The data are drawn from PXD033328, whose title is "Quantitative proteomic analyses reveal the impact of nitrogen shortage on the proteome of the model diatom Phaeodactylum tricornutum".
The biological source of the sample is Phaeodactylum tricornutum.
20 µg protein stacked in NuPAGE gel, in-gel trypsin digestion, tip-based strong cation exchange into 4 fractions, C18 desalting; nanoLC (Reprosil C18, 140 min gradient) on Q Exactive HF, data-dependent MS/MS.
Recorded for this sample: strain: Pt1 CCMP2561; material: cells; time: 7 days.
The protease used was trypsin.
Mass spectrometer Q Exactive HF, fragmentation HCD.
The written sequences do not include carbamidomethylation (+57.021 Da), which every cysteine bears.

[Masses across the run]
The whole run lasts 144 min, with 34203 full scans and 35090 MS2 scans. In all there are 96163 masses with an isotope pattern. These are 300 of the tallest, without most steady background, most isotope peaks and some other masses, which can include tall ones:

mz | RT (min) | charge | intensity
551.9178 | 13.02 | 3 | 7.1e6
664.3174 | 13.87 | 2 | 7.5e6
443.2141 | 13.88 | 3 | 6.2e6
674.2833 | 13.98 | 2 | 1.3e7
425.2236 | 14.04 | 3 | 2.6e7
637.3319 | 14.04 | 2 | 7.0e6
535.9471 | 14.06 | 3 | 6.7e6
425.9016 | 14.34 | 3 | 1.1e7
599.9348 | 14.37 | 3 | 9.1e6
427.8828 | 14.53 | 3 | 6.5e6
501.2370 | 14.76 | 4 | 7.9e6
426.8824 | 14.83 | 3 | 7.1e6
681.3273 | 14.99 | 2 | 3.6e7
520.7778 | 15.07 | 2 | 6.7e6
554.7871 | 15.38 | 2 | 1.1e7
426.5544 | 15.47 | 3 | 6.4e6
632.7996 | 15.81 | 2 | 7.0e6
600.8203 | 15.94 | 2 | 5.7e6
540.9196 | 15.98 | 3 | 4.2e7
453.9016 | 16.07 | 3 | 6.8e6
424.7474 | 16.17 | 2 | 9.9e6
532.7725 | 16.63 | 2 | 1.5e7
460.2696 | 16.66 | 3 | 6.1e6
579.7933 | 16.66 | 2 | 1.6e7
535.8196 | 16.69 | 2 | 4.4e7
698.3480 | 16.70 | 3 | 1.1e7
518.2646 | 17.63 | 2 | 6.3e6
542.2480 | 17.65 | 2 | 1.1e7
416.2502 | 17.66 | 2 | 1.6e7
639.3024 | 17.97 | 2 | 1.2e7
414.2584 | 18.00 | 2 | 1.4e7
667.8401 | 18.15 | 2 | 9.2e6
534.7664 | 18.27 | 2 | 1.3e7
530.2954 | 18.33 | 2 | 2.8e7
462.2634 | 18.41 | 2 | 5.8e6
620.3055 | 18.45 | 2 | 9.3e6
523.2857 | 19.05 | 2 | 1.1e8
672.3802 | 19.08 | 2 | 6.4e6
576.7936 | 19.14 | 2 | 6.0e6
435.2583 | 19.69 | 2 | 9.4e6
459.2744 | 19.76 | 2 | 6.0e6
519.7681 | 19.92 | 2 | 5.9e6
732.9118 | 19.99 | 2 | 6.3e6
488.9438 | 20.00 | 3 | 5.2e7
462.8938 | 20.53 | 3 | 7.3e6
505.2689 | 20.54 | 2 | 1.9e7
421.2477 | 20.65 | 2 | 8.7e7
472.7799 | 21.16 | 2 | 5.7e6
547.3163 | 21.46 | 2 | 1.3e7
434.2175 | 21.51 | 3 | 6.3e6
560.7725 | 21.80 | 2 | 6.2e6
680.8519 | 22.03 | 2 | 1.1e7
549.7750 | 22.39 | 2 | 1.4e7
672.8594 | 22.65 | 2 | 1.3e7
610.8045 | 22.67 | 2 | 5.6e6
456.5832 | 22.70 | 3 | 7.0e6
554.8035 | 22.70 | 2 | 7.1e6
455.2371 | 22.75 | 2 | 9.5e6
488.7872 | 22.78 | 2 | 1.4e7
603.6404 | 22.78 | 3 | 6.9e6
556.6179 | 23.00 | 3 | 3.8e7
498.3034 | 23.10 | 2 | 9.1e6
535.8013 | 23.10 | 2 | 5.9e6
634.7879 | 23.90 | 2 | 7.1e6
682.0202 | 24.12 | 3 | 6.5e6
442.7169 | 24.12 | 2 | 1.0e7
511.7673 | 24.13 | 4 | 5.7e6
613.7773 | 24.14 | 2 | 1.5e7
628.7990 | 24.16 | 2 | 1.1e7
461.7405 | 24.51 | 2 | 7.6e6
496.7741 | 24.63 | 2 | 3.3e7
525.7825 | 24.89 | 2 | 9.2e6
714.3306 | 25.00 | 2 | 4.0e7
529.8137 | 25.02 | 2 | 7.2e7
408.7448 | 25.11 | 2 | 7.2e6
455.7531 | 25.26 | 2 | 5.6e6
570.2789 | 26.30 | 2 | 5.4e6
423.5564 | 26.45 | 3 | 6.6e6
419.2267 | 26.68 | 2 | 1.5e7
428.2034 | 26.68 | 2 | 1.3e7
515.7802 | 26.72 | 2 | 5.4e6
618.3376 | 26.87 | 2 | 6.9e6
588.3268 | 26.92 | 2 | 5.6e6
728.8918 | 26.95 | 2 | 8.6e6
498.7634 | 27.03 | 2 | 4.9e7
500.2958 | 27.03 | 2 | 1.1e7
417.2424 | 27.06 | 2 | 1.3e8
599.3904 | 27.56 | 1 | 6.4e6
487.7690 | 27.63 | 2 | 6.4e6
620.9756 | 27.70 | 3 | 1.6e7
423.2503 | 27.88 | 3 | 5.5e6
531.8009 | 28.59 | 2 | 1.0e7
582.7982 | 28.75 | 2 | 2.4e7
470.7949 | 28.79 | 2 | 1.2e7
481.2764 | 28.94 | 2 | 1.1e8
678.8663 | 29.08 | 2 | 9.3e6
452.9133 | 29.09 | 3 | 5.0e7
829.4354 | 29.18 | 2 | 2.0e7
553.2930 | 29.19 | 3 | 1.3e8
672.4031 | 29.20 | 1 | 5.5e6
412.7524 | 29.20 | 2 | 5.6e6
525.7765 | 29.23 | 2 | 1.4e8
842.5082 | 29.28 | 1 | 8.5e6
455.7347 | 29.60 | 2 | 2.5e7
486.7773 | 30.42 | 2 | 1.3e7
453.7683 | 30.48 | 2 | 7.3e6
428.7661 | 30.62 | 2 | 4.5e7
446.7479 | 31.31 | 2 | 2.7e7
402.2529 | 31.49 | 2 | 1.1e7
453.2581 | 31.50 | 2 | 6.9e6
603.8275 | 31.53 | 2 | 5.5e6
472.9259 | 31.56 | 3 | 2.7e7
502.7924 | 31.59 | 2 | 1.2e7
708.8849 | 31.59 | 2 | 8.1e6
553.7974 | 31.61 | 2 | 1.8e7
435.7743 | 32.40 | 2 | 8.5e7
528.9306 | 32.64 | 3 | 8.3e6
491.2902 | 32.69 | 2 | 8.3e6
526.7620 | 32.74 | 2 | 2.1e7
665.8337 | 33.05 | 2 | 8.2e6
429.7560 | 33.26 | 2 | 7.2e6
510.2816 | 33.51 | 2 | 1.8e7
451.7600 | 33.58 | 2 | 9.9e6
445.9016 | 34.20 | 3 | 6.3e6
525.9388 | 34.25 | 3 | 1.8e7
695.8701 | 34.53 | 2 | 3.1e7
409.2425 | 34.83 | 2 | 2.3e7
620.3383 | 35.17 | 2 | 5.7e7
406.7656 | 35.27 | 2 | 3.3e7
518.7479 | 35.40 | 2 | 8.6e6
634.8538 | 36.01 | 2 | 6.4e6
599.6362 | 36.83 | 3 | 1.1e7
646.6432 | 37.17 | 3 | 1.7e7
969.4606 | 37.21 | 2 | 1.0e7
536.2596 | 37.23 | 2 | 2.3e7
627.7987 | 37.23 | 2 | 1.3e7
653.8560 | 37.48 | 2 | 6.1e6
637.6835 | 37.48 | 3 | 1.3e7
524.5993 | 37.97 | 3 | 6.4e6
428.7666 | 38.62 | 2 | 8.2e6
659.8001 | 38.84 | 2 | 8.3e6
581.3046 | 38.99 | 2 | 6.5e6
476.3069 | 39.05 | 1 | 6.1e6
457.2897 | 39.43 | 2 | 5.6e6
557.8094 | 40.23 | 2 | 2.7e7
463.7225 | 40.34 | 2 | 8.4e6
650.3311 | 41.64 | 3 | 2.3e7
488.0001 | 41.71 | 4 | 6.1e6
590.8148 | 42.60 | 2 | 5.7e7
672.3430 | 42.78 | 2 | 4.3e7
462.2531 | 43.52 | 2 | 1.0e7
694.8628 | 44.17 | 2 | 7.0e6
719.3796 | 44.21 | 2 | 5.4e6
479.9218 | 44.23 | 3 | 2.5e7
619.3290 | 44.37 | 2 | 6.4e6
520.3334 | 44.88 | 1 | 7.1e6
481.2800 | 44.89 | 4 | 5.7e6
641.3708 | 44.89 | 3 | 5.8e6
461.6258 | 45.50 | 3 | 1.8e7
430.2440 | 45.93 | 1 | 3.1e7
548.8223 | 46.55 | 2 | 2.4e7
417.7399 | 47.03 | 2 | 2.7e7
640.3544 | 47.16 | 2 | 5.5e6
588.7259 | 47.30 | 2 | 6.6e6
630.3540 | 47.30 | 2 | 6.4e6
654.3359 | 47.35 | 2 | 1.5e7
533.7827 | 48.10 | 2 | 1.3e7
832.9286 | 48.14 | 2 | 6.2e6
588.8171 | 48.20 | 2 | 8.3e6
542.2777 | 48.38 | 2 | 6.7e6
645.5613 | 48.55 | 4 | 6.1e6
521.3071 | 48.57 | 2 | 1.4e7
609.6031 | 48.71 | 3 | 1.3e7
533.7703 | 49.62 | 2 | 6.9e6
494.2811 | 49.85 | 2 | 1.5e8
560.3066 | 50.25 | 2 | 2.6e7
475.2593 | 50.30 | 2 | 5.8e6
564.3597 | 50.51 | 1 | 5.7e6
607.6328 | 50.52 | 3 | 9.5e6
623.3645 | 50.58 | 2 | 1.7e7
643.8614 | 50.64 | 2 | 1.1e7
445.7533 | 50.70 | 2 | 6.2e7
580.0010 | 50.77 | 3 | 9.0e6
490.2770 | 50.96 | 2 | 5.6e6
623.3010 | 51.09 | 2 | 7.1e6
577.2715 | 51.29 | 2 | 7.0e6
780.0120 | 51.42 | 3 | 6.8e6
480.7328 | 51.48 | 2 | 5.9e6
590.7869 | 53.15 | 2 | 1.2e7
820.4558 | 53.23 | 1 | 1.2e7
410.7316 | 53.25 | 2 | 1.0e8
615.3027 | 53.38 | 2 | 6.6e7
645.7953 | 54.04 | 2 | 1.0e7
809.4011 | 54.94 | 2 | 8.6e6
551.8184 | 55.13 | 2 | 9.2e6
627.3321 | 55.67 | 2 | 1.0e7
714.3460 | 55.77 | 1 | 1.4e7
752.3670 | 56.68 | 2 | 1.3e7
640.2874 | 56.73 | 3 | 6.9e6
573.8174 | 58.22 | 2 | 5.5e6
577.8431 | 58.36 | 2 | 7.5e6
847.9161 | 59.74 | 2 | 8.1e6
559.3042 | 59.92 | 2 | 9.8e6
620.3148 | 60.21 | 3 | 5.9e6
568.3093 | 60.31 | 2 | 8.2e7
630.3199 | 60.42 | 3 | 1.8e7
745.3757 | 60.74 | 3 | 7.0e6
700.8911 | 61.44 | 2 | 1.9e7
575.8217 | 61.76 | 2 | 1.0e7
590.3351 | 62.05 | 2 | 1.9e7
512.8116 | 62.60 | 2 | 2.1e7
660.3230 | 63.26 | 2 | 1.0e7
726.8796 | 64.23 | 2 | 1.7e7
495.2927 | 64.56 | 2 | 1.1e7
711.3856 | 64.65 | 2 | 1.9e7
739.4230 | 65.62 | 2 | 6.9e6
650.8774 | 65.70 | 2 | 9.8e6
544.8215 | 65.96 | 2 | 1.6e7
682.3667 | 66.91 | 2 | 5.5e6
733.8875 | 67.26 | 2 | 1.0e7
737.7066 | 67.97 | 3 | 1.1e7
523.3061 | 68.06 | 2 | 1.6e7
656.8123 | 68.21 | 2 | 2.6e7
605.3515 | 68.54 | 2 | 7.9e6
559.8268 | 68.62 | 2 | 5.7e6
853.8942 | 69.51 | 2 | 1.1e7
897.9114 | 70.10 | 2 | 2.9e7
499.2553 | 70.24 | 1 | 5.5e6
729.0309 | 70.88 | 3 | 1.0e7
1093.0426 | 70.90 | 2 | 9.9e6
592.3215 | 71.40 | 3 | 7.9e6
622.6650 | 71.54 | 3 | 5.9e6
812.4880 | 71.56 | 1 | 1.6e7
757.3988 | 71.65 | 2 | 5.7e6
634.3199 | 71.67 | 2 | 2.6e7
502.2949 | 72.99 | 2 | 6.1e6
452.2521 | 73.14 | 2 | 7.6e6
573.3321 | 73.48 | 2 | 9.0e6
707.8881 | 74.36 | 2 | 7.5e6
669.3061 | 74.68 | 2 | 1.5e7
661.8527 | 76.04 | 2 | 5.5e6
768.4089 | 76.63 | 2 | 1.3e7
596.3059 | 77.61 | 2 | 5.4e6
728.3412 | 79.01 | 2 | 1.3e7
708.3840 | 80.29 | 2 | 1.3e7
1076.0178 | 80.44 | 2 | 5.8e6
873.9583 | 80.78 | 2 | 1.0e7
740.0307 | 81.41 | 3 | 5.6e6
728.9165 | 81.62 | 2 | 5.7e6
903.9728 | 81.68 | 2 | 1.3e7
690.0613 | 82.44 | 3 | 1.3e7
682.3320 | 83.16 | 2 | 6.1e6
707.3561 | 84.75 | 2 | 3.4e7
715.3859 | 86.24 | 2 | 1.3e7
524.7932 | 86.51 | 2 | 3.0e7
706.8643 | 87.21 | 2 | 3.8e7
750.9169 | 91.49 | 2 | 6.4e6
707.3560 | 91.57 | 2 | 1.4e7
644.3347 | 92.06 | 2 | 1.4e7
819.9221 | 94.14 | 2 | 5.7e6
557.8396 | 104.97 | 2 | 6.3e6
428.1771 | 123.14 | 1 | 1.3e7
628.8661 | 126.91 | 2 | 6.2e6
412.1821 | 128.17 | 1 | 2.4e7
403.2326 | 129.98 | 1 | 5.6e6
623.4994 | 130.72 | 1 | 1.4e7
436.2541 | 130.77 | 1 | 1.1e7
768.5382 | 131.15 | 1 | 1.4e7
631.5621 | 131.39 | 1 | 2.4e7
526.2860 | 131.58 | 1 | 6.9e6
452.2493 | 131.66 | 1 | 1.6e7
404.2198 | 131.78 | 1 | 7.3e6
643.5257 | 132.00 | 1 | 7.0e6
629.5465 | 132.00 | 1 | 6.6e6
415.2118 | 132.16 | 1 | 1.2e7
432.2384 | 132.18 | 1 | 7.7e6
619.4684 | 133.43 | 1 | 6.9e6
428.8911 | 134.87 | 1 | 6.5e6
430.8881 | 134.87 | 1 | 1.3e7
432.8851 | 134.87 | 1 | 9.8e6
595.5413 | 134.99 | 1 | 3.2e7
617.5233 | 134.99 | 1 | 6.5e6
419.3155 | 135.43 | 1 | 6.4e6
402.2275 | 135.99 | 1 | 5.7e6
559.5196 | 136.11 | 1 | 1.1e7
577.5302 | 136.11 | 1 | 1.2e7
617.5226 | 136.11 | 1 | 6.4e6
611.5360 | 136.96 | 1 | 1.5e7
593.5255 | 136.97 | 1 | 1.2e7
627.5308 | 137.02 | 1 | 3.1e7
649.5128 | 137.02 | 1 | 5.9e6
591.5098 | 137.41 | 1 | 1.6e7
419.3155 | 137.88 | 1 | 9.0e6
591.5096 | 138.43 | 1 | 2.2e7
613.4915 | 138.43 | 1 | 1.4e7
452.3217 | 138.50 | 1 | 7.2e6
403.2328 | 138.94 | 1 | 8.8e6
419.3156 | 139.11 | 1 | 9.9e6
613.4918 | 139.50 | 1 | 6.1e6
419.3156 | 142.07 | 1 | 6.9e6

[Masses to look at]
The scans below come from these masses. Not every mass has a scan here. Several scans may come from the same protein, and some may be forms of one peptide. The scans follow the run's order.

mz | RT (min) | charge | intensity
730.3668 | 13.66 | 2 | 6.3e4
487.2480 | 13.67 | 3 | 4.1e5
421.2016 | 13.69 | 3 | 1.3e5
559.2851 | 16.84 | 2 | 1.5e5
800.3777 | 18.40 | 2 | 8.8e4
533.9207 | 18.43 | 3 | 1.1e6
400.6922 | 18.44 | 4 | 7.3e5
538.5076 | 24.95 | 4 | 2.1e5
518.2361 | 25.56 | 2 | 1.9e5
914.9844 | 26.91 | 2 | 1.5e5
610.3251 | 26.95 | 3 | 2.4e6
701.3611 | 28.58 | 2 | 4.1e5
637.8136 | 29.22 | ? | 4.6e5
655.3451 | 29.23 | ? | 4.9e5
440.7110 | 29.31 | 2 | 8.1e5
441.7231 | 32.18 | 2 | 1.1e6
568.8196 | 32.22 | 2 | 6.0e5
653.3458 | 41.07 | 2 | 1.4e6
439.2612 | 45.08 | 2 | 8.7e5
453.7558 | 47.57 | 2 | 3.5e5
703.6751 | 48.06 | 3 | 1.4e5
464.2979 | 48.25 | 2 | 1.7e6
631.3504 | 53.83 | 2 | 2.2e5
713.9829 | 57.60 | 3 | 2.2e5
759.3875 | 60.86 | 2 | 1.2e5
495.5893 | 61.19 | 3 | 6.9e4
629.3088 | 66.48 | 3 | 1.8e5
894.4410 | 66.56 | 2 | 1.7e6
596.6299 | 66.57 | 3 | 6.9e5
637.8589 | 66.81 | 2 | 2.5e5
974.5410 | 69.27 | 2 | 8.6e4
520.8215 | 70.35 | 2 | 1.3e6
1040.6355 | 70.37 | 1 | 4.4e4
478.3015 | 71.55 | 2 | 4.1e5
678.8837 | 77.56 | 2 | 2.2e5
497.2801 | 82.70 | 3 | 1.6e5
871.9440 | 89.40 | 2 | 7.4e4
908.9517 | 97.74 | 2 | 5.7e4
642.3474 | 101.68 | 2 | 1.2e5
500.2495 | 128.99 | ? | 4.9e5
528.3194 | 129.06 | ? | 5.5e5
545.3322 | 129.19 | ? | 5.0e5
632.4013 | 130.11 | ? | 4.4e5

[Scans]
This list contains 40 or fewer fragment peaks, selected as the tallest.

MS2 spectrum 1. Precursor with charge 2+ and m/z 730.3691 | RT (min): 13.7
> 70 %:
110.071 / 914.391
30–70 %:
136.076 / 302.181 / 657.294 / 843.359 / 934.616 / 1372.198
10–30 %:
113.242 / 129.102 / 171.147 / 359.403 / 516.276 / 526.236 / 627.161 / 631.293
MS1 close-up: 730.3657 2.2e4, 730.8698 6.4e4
Rank 1: VVPLHAADHEESR
Certainty: good
Source protein: AAA+ ATPase domain-containing protein (PHATRDRAFT_41850, B7FUQ8)
Marked peaks:
110.071 → Imm-H
171.147 → a2
526.236 → y9++
631.293 → y11++
657.294 → y5
843.359 → y7
914.391 → y8

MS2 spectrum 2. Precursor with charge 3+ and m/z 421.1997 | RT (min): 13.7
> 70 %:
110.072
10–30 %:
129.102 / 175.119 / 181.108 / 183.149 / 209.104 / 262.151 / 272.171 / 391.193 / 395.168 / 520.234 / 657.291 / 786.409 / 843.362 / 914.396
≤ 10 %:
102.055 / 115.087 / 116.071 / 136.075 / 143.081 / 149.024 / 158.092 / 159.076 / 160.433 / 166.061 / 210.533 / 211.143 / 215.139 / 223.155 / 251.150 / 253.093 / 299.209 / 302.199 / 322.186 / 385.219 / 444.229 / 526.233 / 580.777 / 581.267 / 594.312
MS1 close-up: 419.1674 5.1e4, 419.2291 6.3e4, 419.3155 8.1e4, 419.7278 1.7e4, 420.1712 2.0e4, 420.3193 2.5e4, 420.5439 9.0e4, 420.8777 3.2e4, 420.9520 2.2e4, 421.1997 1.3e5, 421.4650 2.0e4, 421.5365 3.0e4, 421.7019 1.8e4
Relative to scan 1, the neutral mass is about 198.15 Da lighter. The two peak together, so the shorter may have broken off the longer in the ion source. Shared peaks include scan 1's y5, y7, y8 and y9++.
Rank 1: PLHAADHEESR
Certainty: good
Source protein: AAA+ ATPase domain-containing protein (PHATRDRAFT_41850, B7FUQ8)
Marked peaks:
102.055 → Imm-E
110.072 → Imm-H
115.087 → AA-CO internal
143.081 → AA internal
158.092 → y1-NH3
175.119 → y1
181.108 → HA-CO internal
183.149 → a2
209.104 → HA internal
211.143 → b2
223.155 → LH-CO internal
251.150 → LH internal
253.093 → DH internal
262.151 → y2
322.186 → LHA internal
391.193 → y3
395.168 → HAAD internal
520.234 → y4
526.233 → y9++
657.291 → y5
843.362 → y7
914.396 → y8

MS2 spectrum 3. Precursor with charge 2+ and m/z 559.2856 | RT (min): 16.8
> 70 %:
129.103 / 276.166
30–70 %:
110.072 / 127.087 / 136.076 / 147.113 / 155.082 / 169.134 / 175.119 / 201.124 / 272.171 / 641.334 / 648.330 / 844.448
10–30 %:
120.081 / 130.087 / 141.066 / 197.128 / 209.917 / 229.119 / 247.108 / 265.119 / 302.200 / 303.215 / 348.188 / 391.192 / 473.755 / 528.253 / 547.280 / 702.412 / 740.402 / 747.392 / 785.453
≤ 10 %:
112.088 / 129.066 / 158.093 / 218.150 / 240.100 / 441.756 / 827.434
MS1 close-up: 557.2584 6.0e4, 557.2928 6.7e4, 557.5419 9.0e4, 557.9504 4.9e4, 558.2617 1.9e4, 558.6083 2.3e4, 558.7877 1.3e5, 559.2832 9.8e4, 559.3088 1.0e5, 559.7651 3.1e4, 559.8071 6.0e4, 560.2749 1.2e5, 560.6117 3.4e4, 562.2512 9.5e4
Rank 1: GTNPVTGVDTR via the M+1 peak
Certainty: firm
Source protein: Pentapeptide repeat-containing protein (PHATRDRAFT_11313, B7FVL0)
Marked peaks:
112.088 → Imm-R-NH3
141.066 → b2-H2O
158.093 → y1-NH3
175.119 → y1
276.166 → y2
391.192 → y3
547.280 → y5
648.330 → y6
747.392 → y7
827.434 → y8-NH3
844.448 → y8

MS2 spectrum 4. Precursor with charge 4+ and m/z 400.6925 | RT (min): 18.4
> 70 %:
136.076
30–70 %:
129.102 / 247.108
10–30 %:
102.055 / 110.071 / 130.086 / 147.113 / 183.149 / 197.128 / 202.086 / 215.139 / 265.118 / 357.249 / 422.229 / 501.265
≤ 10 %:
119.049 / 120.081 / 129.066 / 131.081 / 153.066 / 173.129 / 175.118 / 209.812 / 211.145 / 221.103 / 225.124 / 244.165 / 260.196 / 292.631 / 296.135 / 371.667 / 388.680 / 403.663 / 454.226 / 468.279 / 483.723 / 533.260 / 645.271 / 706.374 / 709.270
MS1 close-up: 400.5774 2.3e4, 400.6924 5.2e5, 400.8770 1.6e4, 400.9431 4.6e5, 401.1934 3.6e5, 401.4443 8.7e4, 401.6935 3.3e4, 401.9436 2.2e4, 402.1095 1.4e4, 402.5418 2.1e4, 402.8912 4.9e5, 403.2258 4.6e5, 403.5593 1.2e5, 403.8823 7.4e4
Rank 1: EYELSAHM(+15.99)HEPLK
Certainty: good
Source protein: propionyl-CoA carboxylase (PHATRDRAFT_51245, B7GCL6)
Marked peaks:
102.055 → a1
110.071 → Imm-H
129.102 → y1-H2O
130.086 → y1-NH3
136.076 → Imm-Y
147.113 → y1
183.149 → PL-CO internal
211.145 → PL internal
260.196 → y2
265.118 → a2
296.135 → SAH internal
357.249 → y3
422.229 → y7-CH4SO++
454.226 → y7++
468.279 → y4-H2O
501.265 → y9-CH4SO++
533.260 → y9++

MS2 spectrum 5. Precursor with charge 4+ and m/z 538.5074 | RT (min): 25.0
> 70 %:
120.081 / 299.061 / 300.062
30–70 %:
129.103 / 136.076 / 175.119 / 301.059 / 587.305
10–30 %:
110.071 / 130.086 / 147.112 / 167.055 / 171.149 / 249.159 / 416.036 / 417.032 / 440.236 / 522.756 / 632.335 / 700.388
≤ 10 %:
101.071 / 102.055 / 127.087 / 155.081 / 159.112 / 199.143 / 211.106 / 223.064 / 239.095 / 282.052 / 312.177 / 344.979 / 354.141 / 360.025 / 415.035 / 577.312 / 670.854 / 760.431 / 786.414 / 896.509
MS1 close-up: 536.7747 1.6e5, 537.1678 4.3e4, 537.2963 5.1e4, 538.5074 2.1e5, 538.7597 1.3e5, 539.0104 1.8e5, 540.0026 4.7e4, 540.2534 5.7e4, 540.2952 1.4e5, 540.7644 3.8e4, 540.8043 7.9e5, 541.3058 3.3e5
Rank 1: SEHEDKSPTDEPVLFQHR
Certainty: good
Source protein: PUA domain-containing protein (PTTT1_LOCUS36741, A0A8J9SBD1)
Marked peaks:
101.071 → Imm-Q
102.055 → Imm-E
110.071 → Imm-H
120.081 → Imm-F
175.119 → y1
312.177 → y2
354.141 → b3
440.236 → y3
587.305 → y4
700.388 → y5
896.509 → y7

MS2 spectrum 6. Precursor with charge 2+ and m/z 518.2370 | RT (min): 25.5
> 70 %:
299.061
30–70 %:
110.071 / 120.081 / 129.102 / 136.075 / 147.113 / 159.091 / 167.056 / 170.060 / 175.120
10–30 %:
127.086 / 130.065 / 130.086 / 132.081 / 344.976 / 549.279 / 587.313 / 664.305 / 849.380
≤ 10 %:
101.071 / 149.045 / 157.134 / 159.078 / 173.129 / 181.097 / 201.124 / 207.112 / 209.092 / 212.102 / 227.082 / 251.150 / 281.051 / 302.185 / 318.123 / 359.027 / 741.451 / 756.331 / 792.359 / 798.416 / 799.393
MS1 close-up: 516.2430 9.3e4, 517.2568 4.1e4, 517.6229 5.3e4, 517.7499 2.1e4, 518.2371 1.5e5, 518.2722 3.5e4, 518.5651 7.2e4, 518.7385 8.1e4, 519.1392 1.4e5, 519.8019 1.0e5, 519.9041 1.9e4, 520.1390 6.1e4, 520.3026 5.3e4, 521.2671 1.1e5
Rank 1: WGQDTLCR
Certainty: firm
Source protein: alpha-L-fucosidase (PTTT1_LOCUS23447, A0A8J9TM94)
Marked peaks:
101.071 → Imm-Q
159.091 → Imm-W
175.120 → y1
318.123 → y2-NH3
549.279 → y4
664.305 → y5
792.359 → y6
849.380 → y7

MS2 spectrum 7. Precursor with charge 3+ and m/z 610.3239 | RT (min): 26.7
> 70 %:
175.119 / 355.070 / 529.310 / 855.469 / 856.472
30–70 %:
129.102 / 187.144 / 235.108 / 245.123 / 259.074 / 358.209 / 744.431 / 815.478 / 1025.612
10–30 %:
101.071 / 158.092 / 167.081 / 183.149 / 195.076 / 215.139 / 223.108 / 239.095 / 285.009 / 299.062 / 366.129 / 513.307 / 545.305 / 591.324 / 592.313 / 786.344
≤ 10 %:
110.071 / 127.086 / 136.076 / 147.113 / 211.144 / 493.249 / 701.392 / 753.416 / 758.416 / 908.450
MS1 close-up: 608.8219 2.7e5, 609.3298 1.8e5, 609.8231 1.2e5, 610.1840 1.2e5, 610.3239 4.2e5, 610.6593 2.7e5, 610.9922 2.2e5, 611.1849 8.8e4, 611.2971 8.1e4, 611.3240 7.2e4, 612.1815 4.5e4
Rank 1: QM(+15.99)LGETQPLASKPGSIR
Certainty: good
Source protein: Nucleoside diphosphate kinase (NDK3, B7FR80)
Marked peaks:
101.071 → a1
158.092 → y1-NH3
175.119 → y1
259.074 → b2-NH3
358.209 → y3-NH3
513.307 → y10++
529.310 → y5
744.431 → y7
786.344 → b7-H2O
815.478 → y8
1025.612 → y10

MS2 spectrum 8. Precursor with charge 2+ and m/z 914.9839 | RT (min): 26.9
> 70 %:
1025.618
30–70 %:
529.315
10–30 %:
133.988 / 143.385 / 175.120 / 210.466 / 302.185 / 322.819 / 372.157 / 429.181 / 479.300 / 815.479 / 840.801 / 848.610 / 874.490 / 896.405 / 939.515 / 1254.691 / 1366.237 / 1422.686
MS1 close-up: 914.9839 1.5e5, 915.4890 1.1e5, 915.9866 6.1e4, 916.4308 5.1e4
The same neutral mass as scan 7, at another charge and at about the same time. Recurring here: scan 7's y1, y5, y8 and y10.
Rank 1: QM(+15.99)LGETQPLASKPGSIR
Certainty: good
Source protein: Nucleoside diphosphate kinase (NDK3, B7FR80)
Marked peaks:
175.120 → y1
372.157 → b3-NH3
429.181 → b4-NH3
529.315 → y5
815.479 → y8
1025.618 → y10

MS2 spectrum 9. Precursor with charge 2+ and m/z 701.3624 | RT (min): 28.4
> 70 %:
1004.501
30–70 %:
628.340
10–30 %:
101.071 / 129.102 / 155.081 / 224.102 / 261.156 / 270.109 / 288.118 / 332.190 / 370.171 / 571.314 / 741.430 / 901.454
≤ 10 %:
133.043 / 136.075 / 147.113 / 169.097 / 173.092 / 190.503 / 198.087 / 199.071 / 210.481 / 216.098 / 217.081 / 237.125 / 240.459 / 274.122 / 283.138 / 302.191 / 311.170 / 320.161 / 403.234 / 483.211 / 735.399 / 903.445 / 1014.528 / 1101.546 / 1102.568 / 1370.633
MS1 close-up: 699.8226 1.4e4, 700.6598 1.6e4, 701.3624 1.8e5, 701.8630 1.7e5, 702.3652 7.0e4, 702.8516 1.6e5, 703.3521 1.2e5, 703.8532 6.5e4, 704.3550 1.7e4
Rank 1: ATQSICIGPAAANK
Certainty: firm
Source protein: propionyl-CoA carboxylase (PHATRDRAFT_51245, B7GCL6)
Marked peaks:
101.071 → Imm-Q
129.102 → y1-H2O
133.043 → Imm-C(cam)
147.113 → y1
155.081 → b2-H2O
169.097 → PA internal
173.092 → b2
198.087 → QS-H2O internal
216.098 → QS internal
261.156 → y2
274.122 → IC internal
283.138 → b3-H2O
311.170 → PAAA internal
332.190 → y3
370.171 → b4-H2O
403.234 → y4
571.314 → y6
628.340 → y7
741.430 → y8
901.454 → y9
1014.528 → y10

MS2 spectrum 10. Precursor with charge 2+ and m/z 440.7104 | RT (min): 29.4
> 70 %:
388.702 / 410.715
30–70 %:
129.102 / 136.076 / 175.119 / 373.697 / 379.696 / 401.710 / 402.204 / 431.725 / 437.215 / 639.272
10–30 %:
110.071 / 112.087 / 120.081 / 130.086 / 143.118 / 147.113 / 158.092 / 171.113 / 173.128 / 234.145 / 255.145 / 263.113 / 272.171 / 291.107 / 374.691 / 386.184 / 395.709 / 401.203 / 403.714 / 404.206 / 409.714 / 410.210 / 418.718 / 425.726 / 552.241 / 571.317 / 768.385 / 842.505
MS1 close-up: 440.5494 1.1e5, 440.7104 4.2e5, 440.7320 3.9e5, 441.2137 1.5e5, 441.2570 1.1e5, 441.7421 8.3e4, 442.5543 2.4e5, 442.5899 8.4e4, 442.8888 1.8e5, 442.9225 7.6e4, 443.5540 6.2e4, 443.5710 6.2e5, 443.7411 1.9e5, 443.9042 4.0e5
Rank 1: AGLSDFDR
Certainty: firm
Source protein: Large ribosomal subunit protein eL14 domain-containing protein (PTTT1_LOCUS45614, A0A8J9SEM6)
Marked peaks:
112.087 → Imm-R-NH3
120.081 → Imm-F
158.092 → y1-NH3
175.119 → y1
437.215 → y3
552.241 → y4
639.272 → y5

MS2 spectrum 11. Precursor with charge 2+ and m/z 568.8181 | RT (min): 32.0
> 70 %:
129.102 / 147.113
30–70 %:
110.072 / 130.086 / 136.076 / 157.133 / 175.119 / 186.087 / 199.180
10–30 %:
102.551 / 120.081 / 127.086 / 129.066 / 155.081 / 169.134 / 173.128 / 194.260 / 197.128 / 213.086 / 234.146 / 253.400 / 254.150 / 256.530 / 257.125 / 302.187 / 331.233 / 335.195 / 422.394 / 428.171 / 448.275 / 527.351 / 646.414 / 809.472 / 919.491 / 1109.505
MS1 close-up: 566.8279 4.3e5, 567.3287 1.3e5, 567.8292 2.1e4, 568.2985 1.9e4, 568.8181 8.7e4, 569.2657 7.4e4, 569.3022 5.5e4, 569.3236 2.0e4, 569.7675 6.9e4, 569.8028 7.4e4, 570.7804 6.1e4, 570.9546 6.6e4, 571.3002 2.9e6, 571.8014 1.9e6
Rank 1: AGAQYVVLTSK
Certainty: firm
Source protein: alpha-L-fucosidase (PTTT1_LOCUS23447, A0A8J9TM94)
Marked peaks:
129.066 → b2
129.102 → y1-H2O
130.086 → y1-NH3
136.076 → Imm-Y
147.113 → y1
234.146 → y2
257.125 → GAQ internal
335.195 → y3
448.275 → y4
646.414 → y6
809.472 → y7

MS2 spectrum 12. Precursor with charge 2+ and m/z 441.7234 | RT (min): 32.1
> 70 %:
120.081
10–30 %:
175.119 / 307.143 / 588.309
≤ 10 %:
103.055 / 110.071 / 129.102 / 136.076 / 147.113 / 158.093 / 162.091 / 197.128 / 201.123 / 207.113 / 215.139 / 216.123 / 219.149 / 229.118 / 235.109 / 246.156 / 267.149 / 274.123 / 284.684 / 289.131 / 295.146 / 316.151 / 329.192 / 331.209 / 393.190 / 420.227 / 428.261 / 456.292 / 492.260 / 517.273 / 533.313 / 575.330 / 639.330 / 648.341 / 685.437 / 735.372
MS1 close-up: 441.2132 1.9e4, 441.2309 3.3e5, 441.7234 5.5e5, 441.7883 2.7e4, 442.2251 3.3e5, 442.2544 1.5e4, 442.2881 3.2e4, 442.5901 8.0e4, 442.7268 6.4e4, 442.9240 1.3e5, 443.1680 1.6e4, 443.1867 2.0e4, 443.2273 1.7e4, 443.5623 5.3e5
Rank 1: FSDLICK
Certainty: firm
Source protein: 40S ribosomal protein S18 (PHATRDRAFT_30486, B7GB86)
Marked peaks:
120.081 → Imm-F
129.102 → y1-H2O
147.113 → y1
201.123 → DL-CO internal
207.113 → a2
229.118 → DL internal
235.109 → b2
274.123 → IC internal
289.131 → y2-H2O
307.143 → y2
316.151 → SDL internal
420.227 → y3
533.313 → y4
648.341 → y5
735.372 → y6

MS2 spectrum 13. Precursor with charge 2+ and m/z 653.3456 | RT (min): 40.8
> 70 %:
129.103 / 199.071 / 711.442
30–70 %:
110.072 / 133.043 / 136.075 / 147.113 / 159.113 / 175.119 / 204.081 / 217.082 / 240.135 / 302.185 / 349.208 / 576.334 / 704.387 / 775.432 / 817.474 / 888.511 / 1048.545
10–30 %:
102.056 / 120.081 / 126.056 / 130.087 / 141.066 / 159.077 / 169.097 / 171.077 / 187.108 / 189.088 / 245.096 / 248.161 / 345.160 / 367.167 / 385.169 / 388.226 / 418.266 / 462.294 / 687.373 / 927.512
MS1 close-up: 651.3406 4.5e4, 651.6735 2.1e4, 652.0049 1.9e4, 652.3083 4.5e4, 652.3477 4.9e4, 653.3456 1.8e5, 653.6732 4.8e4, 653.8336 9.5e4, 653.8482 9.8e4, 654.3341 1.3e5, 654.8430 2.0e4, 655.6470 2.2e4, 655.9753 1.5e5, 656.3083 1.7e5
Rank 1: ASVCALQNLTTK
Certainty: firm
Source protein: Small ribosomal subunit protein uS5c (rps5, A0T0J5)
Marked peaks:
129.103 → y1-H2O
130.087 → y1-NH3
133.043 → Imm-C(cam)
141.066 → b2-H2O
147.113 → y1
159.077 → b2
240.135 → b3-H2O
248.161 → y2
345.160 → CAL internal
349.208 → y3
462.294 → y4
576.334 → y5
687.373 → y6-NH3
704.387 → y6
817.474 → y7
888.511 → y8
1048.545 → y9

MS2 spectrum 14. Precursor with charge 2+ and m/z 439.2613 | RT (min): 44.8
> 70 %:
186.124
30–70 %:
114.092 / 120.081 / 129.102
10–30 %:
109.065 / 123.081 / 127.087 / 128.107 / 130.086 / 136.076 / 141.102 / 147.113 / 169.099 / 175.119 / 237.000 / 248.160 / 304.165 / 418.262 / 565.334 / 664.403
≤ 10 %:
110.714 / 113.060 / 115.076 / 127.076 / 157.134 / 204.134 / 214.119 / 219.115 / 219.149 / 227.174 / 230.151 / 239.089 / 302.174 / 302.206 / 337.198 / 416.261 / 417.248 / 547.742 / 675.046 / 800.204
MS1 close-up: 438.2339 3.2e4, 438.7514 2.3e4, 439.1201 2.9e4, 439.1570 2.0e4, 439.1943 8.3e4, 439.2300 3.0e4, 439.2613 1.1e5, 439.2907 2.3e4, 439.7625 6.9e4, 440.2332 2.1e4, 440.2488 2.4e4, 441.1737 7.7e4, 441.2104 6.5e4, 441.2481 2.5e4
Rank 1: NVVFGLTK
Certainty: firm
Source protein: 40S ribosomal protein S18 (PHATRDRAFT_30486, B7GB86)
Marked peaks:
120.081 → Imm-F
129.102 → y1-H2O
130.086 → y1-NH3
147.113 → y1
186.124 → a2
214.119 → b2
230.151 → y2-H2O
248.160 → y2
304.165 → VFG internal
417.248 → VFGL internal
418.262 → y4
565.334 → y5
664.403 → y6

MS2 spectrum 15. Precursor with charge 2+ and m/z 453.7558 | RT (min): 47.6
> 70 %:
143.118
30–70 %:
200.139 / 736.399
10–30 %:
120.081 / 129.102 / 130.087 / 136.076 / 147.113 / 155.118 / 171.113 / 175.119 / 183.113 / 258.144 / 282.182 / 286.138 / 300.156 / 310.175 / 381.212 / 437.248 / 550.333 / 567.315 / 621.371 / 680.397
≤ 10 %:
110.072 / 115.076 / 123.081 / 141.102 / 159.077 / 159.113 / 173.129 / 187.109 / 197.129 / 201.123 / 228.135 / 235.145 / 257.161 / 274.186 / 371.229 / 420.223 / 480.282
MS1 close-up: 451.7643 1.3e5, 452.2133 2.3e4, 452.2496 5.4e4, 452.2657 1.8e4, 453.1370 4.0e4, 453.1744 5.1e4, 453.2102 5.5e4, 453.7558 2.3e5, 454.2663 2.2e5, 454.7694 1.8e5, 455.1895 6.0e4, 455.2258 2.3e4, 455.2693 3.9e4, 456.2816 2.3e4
Rank 1: GLDALYVR
Certainty: firm
Source protein: 30S ribosomal protein S15 (PHATRDRAFT_9411, B7FR18)
Marked peaks:
136.076 → Imm-Y
143.118 → a2
171.113 → b2
175.119 → y1
257.161 → y2-NH3
258.144 → a3
274.186 → y2
286.138 → b3
300.156 → LDA internal
420.223 → y3-NH3
437.248 → y3
550.333 → y4
621.371 → y5
736.399 → y6

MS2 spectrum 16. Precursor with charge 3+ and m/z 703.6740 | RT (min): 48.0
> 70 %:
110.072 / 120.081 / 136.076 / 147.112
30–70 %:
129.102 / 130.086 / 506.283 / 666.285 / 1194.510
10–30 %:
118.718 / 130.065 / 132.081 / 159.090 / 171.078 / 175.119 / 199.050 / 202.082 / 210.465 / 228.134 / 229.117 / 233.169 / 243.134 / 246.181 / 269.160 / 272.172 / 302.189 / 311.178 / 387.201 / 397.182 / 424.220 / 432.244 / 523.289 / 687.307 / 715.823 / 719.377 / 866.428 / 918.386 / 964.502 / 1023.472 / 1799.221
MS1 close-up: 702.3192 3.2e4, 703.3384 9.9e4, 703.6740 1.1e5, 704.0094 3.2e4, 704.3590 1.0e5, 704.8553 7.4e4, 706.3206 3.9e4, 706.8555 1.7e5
Rank 1: REQTGDSSGFEHVFVGEVK via the M+1 peak
Certainty: good
Source protein: EndoU domain-containing protein (PHATRDRAFT_2819, B7GDM2)
Marked peaks:
110.072 → Imm-H
120.081 → Imm-F
129.102 → y1-H2O
130.086 → y1-NH3
147.112 → y1
229.117 → EV internal
246.181 → y2
397.182 → b3-NH3
432.244 → y4
666.285 → b12++
687.307 → b6
715.823 → b13++
918.386 → b9
1194.510 → b11

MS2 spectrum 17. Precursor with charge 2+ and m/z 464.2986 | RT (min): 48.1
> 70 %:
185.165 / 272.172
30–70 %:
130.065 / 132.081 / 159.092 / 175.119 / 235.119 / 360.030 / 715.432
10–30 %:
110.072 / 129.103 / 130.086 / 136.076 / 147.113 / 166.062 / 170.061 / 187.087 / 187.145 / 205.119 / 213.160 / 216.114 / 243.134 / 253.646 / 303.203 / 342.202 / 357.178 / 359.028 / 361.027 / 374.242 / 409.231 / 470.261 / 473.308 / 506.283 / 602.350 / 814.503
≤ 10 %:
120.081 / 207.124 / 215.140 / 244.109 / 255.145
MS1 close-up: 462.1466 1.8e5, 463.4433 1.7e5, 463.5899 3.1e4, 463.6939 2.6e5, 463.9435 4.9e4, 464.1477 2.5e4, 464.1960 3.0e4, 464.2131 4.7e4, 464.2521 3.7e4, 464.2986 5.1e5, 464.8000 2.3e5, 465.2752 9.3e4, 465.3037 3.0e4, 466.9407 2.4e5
Rank 1: IVLEVAGVK
Certainty: firm
Source protein: Small ribosomal subunit protein uS5c (rps5, A0T0J5)
Marked peaks:
129.103 → y1-H2O
130.086 → y1-NH3
147.113 → y1
185.165 → a2
213.160 → b2
303.203 → y3
342.202 → VLE internal
357.178 → EVAG internal
374.242 → y4
473.308 → y5
602.350 → y6
715.432 → y7
814.503 → y8

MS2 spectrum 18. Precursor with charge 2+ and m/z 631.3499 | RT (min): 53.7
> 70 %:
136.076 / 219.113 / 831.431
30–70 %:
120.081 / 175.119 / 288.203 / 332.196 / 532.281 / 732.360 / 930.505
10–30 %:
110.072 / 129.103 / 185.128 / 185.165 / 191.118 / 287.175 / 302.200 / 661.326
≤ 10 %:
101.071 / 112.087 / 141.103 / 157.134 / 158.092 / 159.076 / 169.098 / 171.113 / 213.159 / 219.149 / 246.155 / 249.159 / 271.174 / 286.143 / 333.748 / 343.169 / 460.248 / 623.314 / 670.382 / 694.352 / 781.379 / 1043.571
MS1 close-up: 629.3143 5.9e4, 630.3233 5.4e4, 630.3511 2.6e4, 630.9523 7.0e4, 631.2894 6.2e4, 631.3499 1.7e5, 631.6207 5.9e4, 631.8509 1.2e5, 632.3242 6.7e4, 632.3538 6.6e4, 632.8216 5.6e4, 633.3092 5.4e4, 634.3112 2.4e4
Rank 1: FALVVAEANTAR
Certainty: firm
Source protein: hydroxymethylglutaryl-CoA lyase (HCL1, B7G2V2)
Marked peaks:
112.087 → Imm-R-NH3
120.081 → Imm-F
157.134 → AL-CO internal
158.092 → y1-NH3
171.113 → VA internal
175.119 → y1
185.128 → AL internal
185.165 → LV-CO internal
191.118 → a2
213.159 → LV internal
219.113 → b2
246.155 → y2
332.196 → b3
532.281 → y5
661.326 → y6
732.360 → y7
831.431 → y8
930.505 → y9
1043.571 → y10

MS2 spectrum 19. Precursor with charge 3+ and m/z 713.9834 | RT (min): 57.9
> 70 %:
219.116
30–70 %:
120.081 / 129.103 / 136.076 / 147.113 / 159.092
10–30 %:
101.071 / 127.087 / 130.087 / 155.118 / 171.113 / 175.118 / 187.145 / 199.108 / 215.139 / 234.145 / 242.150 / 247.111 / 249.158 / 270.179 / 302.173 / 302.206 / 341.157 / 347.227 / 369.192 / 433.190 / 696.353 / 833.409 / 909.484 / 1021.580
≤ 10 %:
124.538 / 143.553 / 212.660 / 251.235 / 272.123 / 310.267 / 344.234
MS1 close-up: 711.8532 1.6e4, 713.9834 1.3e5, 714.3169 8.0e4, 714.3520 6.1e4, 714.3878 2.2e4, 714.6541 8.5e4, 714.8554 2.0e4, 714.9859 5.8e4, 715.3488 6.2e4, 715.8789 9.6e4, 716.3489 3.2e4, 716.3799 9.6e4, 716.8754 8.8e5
Rank 1: M(+15.99)VWPTEEM(+15.99)AAEHYADLSK
Certainty: good
Source protein: Nucleoside diphosphate kinase (NDK3, B7FR80)
Marked peaks:
129.103 → y1-H2O
130.087 → y1-NH3
136.076 → Imm-Y
147.113 → y1
159.092 → Imm-W
171.113 → PT-CO internal
199.108 → PT internal
219.116 → a2
234.145 → y2
247.111 → b2
272.123 → AAE internal
347.227 → y3
369.192 → b3-CH4SO
433.190 → b3
696.353 → y6
833.409 → y7

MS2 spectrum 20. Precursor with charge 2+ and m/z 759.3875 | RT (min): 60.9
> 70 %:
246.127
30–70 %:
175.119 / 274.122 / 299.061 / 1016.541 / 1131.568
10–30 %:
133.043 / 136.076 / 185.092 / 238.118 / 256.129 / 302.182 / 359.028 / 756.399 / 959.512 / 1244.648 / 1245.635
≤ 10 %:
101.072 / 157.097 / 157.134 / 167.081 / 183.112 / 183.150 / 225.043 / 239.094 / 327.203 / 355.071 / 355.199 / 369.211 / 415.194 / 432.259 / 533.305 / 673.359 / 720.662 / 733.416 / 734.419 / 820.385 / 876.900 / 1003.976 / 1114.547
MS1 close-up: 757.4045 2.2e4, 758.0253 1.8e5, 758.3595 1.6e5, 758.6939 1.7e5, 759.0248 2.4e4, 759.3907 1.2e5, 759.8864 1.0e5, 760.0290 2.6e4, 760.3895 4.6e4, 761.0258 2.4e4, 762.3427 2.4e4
Rank 1: CLIDGPESITGVTR
Certainty: firm
Source protein: Large ribosomal subunit protein eL14 domain-containing protein (PTTT1_LOCUS45614, A0A8J9SEM6)
Marked peaks:
133.043 → a1
157.097 → GV internal
175.119 → y1
246.127 → a2
274.122 → b2
432.259 → y4
533.305 → y5
733.416 → y7
959.512 → y9
1016.541 → y10
1114.547 → y11-NH3
1131.568 → y11
1244.648 → y12

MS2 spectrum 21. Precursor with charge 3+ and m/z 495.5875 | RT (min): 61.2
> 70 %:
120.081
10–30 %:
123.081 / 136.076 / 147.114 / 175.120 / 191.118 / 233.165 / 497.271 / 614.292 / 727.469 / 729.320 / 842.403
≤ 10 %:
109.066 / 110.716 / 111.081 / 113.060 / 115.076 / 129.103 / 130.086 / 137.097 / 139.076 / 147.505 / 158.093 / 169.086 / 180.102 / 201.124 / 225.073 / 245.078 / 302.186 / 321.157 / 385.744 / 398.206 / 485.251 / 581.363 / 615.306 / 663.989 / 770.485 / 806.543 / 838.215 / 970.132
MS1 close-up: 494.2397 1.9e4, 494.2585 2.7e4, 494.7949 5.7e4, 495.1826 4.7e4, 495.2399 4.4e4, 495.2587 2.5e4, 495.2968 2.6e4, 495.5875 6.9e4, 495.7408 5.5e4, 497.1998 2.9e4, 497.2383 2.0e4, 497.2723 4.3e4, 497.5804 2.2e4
Rank 1: unassigned

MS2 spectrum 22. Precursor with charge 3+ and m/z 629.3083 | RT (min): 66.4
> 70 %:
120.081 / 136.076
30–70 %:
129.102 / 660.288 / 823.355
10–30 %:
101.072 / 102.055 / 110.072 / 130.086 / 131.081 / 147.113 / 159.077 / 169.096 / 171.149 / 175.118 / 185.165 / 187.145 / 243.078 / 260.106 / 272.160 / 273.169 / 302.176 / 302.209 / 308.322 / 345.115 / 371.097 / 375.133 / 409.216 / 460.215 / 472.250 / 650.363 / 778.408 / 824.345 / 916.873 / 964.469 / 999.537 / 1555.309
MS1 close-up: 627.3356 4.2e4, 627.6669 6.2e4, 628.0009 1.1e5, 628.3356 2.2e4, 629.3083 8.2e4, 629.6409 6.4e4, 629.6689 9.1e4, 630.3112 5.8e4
Rank 1: SRTDAEYVADQLQSFR
Certainty: firm
Source protein: Uncharacterized protein (PHATRDRAFT_43322, B7FRV5)
Marked peaks:
101.072 → Imm-Q
102.055 → Imm-E
120.081 → Imm-F
136.076 → Imm-Y
175.118 → y1
409.216 → y3
460.215 → b4
650.363 → y5
660.288 → b6
778.408 → y6
823.355 → b7
964.469 → y8

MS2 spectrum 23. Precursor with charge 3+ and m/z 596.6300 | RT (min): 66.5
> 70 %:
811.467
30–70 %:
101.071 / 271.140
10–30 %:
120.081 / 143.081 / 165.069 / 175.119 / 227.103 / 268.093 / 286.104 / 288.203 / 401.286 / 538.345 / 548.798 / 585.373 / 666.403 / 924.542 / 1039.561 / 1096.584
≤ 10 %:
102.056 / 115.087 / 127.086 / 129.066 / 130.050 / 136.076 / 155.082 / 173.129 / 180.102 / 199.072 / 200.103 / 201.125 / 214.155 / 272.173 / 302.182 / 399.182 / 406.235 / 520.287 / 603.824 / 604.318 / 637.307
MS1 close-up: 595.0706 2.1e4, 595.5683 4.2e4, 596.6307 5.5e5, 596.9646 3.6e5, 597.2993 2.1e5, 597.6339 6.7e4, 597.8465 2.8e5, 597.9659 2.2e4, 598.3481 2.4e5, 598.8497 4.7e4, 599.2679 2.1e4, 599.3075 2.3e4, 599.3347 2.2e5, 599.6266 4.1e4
Rank 1: (+42.01)-SSSLM(+15.99)QGPEFQHILR
Certainty: firm
Source protein: 40S ribosomal protein S18 (PHATRDRAFT_30486, B7GB86)
Marked peaks:
101.071 → Imm-Q
102.056 → a1
120.081 → Imm-F
130.050 → b1
175.119 → y1
199.072 → b2-H2O
286.104 → b3-H2O
288.203 → y2
401.286 → y3
520.287 → y8++
538.345 → y4
548.798 → y9++
603.824 → y10-H2O++
604.318 → y10-NH3++
666.403 → y5
1039.561 → y8
1096.584 → y9

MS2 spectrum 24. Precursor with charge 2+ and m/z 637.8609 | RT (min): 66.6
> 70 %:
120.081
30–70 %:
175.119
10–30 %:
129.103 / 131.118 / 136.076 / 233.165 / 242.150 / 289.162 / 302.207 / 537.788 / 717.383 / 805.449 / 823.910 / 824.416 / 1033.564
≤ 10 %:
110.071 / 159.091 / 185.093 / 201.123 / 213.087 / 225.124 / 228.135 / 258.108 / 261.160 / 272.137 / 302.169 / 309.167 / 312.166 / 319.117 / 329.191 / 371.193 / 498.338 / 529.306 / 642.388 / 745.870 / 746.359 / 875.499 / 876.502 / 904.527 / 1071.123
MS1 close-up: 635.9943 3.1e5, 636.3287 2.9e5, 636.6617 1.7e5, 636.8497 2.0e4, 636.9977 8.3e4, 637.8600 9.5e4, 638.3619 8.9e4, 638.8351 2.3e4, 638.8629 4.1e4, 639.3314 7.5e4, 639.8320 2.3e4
Rank 1: LQEVYLSLPGR
Certainty: firm
Source protein: Uncharacterized protein (PHATRDRAFT_49779, B7GBV5)
Marked peaks:
136.076 → Imm-Y
175.119 → y1
225.124 → b2-NH3
242.150 → b2
312.166 → y3-NH3
329.191 → y3
371.193 → b3
529.306 → y5
642.388 → y6
805.449 → y7
904.527 → y8
1033.564 → y9

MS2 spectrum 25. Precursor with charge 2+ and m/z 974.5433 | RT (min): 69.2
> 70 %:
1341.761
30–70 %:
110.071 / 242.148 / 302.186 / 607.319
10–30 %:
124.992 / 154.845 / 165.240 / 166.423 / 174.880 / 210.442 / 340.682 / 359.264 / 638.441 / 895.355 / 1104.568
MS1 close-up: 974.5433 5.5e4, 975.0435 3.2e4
Rank 1: LQVEHPVTEAITGVDLVK
Certainty: tentative
Source protein: propionyl-CoA carboxylase (PHATRDRAFT_51245, B7GCL6), if the peptide is right
Marked peaks:
110.071 → Imm-H
242.148 → b2
359.264 → y3
607.319 → b5
1104.568 → b10
1341.761 → y13

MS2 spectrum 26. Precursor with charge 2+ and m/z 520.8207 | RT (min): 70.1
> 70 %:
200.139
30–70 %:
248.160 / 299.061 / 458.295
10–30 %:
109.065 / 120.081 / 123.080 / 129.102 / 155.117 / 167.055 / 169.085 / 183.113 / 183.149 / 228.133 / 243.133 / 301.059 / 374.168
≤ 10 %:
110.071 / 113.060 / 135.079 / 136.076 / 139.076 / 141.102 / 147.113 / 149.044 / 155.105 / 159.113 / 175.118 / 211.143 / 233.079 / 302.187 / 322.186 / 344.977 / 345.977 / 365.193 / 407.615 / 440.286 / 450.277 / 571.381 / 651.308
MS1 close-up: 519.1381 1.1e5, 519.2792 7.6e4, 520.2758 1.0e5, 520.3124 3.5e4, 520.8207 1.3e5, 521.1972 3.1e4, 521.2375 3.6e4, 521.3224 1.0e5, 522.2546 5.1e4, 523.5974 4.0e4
Rank 1: NLIELPITK
Certainty: firm
Source protein: Small ribosomal subunit protein uS5c (rps5, A0T0J5)
Marked peaks:
129.102 → y1-H2O
147.113 → y1
200.139 → a2
228.133 → b2
248.160 → y2
440.286 → y4-H2O
458.295 → y4
571.381 → y5

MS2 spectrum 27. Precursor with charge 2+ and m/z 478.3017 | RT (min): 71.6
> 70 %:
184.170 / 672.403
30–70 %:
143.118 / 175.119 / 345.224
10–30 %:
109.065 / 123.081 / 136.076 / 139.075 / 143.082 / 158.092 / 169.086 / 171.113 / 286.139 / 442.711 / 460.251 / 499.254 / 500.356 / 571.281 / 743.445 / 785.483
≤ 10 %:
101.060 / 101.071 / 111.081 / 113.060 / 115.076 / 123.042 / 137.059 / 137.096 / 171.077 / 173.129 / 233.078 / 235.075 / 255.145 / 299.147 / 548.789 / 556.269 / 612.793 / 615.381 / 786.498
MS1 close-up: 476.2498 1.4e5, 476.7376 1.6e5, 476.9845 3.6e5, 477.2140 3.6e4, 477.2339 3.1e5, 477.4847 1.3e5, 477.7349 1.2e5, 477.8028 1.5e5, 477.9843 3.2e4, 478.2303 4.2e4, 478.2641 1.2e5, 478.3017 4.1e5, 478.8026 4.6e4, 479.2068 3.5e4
Rank 1: GLIGDIIVR
Certainty: firm
Source protein: Nucleoside diphosphate kinase (NDK3, B7FR80)
Marked peaks:
143.118 → a2
158.092 → y1-NH3
171.113 → b2
175.119 → y1
286.139 → IGD internal
500.356 → y4
615.381 → y5
672.403 → y6
785.483 → y7

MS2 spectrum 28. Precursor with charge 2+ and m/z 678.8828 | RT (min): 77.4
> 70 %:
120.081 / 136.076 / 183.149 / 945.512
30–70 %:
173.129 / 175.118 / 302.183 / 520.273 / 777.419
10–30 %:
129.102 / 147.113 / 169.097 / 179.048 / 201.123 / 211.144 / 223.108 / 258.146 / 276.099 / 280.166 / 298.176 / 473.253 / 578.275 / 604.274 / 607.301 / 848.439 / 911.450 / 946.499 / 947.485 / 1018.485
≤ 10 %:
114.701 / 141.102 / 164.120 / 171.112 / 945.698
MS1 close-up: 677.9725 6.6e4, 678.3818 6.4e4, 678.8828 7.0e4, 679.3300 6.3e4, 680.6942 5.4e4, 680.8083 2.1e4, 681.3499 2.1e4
Rank 1: LSPLPAGISPFEK via the M+1 peak
Certainty: firm
Source protein: DUF1995 domain-containing protein (PTTT1_LOCUS42469, A0A8J9TCQ9)
Marked peaks:
120.081 → Imm-F
129.102 → y1-H2O
141.102 → PA-CO internal
147.113 → y1
169.097 → PA internal
171.112 → GI internal
173.129 → a2
183.149 → PL-CO internal
201.123 → b2
211.144 → PL internal
258.146 → y2-H2O
280.166 → b3-H2O
298.176 → b3
473.253 → y9++
520.273 → y4
607.301 → y5
777.419 → y7
848.439 → y8
945.512 → y9

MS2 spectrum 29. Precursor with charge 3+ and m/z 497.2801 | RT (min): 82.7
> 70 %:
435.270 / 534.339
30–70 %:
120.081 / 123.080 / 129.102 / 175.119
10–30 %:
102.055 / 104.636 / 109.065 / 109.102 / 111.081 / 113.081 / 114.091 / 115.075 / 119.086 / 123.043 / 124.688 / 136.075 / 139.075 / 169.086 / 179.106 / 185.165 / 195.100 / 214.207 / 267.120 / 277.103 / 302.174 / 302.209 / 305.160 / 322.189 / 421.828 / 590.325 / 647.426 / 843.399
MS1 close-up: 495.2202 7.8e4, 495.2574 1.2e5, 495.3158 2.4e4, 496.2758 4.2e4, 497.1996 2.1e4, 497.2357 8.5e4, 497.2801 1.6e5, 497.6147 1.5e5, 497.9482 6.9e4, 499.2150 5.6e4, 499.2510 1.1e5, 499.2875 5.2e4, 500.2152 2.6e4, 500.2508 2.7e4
Rank 1: IKIDDEELVLFR
Certainty: good
Source protein: Uncharacterized protein (PTTT1_LOCUS29696, A0A8J9S7N3)
Marked peaks:
102.055 → Imm-E
120.081 → Imm-F
175.119 → y1
305.160 → y2-NH3
322.189 → y2
435.270 → y3
534.339 → y4
647.426 → y5
843.399 → b7

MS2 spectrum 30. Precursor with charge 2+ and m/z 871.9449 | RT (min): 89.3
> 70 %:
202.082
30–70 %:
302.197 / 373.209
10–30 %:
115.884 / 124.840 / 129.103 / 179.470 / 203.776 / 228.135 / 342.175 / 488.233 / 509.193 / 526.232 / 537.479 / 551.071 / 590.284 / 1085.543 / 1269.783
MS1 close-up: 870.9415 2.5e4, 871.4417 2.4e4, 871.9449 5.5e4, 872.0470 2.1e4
Rank 1: SNLNNILQNLEDPEK via the M+2 peak
Certainty: good
Source protein: Uncharacterized protein (PHATRDRAFT_19661, B7FWP5)
Marked peaks:
129.103 → y1-H2O
202.082 → b2
228.135 → NL internal
342.175 → NLN internal
373.209 → y3
488.233 → y4
526.232 → b5-NH3
1085.543 → y9

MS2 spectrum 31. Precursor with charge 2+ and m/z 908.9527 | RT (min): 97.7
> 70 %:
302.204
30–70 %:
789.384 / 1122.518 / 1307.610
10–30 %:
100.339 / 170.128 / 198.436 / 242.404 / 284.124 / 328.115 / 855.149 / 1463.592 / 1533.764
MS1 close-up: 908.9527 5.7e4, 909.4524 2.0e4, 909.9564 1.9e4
Rank 1: GPELLNAWFGGSEANVR
Certainty: good
Source protein: AAA+ ATPase domain-containing protein (PHATRDRAFT_41850, B7FUQ8)
Marked peaks:
284.124 → b3
789.384 → y8
1307.610 → y12
1533.764 → y14

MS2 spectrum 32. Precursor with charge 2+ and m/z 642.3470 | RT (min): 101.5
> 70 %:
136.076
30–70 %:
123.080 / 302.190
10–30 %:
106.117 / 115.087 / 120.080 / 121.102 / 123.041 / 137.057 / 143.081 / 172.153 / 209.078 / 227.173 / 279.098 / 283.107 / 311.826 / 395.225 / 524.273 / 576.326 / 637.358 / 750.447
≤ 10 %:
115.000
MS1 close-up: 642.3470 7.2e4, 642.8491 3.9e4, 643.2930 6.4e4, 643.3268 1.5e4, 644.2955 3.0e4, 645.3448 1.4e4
Rank 1: AAYDLILETFK
Certainty: firm
Source protein: GrpE protein homolog (PTTT1_LOCUS39085, A0A8J9X6S9)
Marked peaks:
115.087 → a2
120.080 → Imm-F
136.076 → Imm-Y
143.081 → b2
279.098 → YD internal
395.225 → y3
524.273 → y4
637.358 → y5
750.447 → y6

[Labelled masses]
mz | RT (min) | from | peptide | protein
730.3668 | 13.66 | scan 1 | VVPLHAADHEESR | AAA+ ATPase domain-containing protein (B7FUQ8)
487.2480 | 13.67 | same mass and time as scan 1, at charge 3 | VVPLHAADHEESR | AAA+ ATPase domain-containing protein (B7FUQ8)
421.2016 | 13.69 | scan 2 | PLHAADHEESR | AAA+ ATPase domain-containing protein (B7FUQ8)
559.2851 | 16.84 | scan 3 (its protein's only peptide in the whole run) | GTNPVTGVDTR via the M+1 peak | Pentapeptide repeat-containing protein (B7FVL0) (rests on one peptide)
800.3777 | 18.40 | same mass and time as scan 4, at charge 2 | EYELSAHM(+15.99)HEPLK | propionyl-CoA carboxylase (B7GCL6)
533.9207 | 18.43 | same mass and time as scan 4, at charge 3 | EYELSAHM(+15.99)HEPLK | propionyl-CoA carboxylase (B7GCL6)
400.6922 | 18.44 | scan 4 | EYELSAHM(+15.99)HEPLK | propionyl-CoA carboxylase (B7GCL6)
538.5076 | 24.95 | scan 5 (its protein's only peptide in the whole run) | SEHEDKSPTDEPVLFQHR | PUA domain-containing protein (A0A8J9SBD1) (rests on one peptide)
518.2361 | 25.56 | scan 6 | WGQDTLCR | alpha-L-fucosidase (A0A8J9TM94)
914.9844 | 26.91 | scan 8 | QM(+15.99)LGETQPLASKPGSIR | NDK3
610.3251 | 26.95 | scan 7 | QM(+15.99)LGETQPLASKPGSIR | NDK3
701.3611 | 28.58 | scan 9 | ATQSICIGPAAANK | propionyl-CoA carboxylase (B7GCL6)
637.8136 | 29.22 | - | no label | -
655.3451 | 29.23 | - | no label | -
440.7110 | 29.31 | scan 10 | AGLSDFDR | Large ribosomal subunit protein eL14 domain-containing protein (A0A8J9SEM6)
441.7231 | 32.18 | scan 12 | FSDLICK | 40S ribosomal protein S18 (B7GB86)
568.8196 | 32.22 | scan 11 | AGAQYVVLTSK | alpha-L-fucosidase (A0A8J9TM94)
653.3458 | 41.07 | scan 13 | ASVCALQNLTTK | rps5
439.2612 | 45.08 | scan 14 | NVVFGLTK | 40S ribosomal protein S18 (B7GB86)
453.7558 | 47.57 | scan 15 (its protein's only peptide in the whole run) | GLDALYVR | 30S ribosomal protein S15 (B7FR18) (rests on one peptide)
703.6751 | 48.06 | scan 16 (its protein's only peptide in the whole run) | REQTGDSSGFEHVFVGEVK via the M+1 peak | EndoU domain-containing protein (B7GDM2) (rests on one peptide)
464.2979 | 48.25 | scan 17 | IVLEVAGVK | rps5
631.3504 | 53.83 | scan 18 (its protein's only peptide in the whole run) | FALVVAEANTAR | HCL1 (rests on one peptide)
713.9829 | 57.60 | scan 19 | M(+15.99)VWPTEEM(+15.99)AAEHYADLSK | NDK3
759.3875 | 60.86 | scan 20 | CLIDGPESITGVTR | Large ribosomal subunit protein eL14 domain-containing protein (A0A8J9SEM6)
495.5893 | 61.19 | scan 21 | no label | -
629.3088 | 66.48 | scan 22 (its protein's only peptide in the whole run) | SRTDAEYVADQLQSFR | Uncharacterized protein (B7FRV5) (rests on one peptide)
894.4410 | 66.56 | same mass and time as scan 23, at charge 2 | (+42.01)-SSSLM(+15.99)QGPEFQHILR | 40S ribosomal protein S18 (B7GB86)
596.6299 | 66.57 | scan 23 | (+42.01)-SSSLM(+15.99)QGPEFQHILR | 40S ribosomal protein S18 (B7GB86)
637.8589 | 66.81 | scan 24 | LQEVYLSLPGR | Uncharacterized protein (B7GBV5)
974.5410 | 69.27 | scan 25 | LQVEHPVTEAITGVDLVK (uncertain) | propionyl-CoA carboxylase (B7GCL6), if the peptide is right
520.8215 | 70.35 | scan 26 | NLIELPITK | rps5
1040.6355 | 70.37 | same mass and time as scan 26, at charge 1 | NLIELPITK | rps5
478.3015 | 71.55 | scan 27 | GLIGDIIVR | NDK3
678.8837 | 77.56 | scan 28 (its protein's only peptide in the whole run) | LSPLPAGISPFEK via the M+1 peak | DUF1995 domain-containing protein (A0A8J9TCQ9) (rests on one peptide)
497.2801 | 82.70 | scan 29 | IKIDDEELVLFR | Uncharacterized protein (A0A8J9S7N3)
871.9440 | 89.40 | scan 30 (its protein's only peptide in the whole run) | SNLNNILQNLEDPEK via the M+2 peak | Uncharacterized protein (B7FWP5) (rests on one peptide)
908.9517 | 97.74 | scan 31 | GPELLNAWFGGSEANVR | AAA+ ATPase domain-containing protein (B7FUQ8)
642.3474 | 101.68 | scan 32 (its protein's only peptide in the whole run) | AAYDLILETFK | GrpE protein homolog (A0A8J9X6S9) (rests on one peptide)
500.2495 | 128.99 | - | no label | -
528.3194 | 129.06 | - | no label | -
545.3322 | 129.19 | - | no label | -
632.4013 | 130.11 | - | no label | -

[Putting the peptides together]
- Scans 1, 2 and 31: 3 peptides of AAA+ ATPase domain-containing protein (PHATRDRAFT_41850, B7FUQ8). These scans cover residues 4-16 and 471-487 of its 685 residues.
- Scans 4 and 9: 2 peptides of propionyl-CoA carboxylase (PHATRDRAFT_51245, B7GCL6). These scans cover residues 45-58 and 553-565 of its 664 residues. Scan 25 may belong here too.
- Scans 6 and 11: 2 peptides of alpha-L-fucosidase (PTTT1_LOCUS23447, A0A8J9TM94). These scans cover residues 129-139 and 277-284 of its 500 residues.
- Scans 7, 8, 19 and 27: 3 peptides of Nucleoside diphosphate kinase (NDK3, B7FR80). These scans cover residues 85-93, 106-123 and 155-171 of its 217 residues.
- Scans 10 and 20: 2 peptides of Large ribosomal subunit protein eL14 domain-containing protein (PTTT1_LOCUS45614, A0A8J9SEM6). These scans cover residues 36-49 and 104-111 of its 133 residues.
- Scans 12, 14 and 23: 3 peptides of 40S ribosomal protein S18 (PHATRDRAFT_30486, B7GB86). These scans cover residues 2-16, 27-34 and 42-48 of its 146 residues.
- Scans 13, 17 and 26: 3 peptides of Small ribosomal subunit protein uS5c (rps5, A0T0J5). These scans cover residues 85-93, 129-137 and 155-166 of its 176 residues.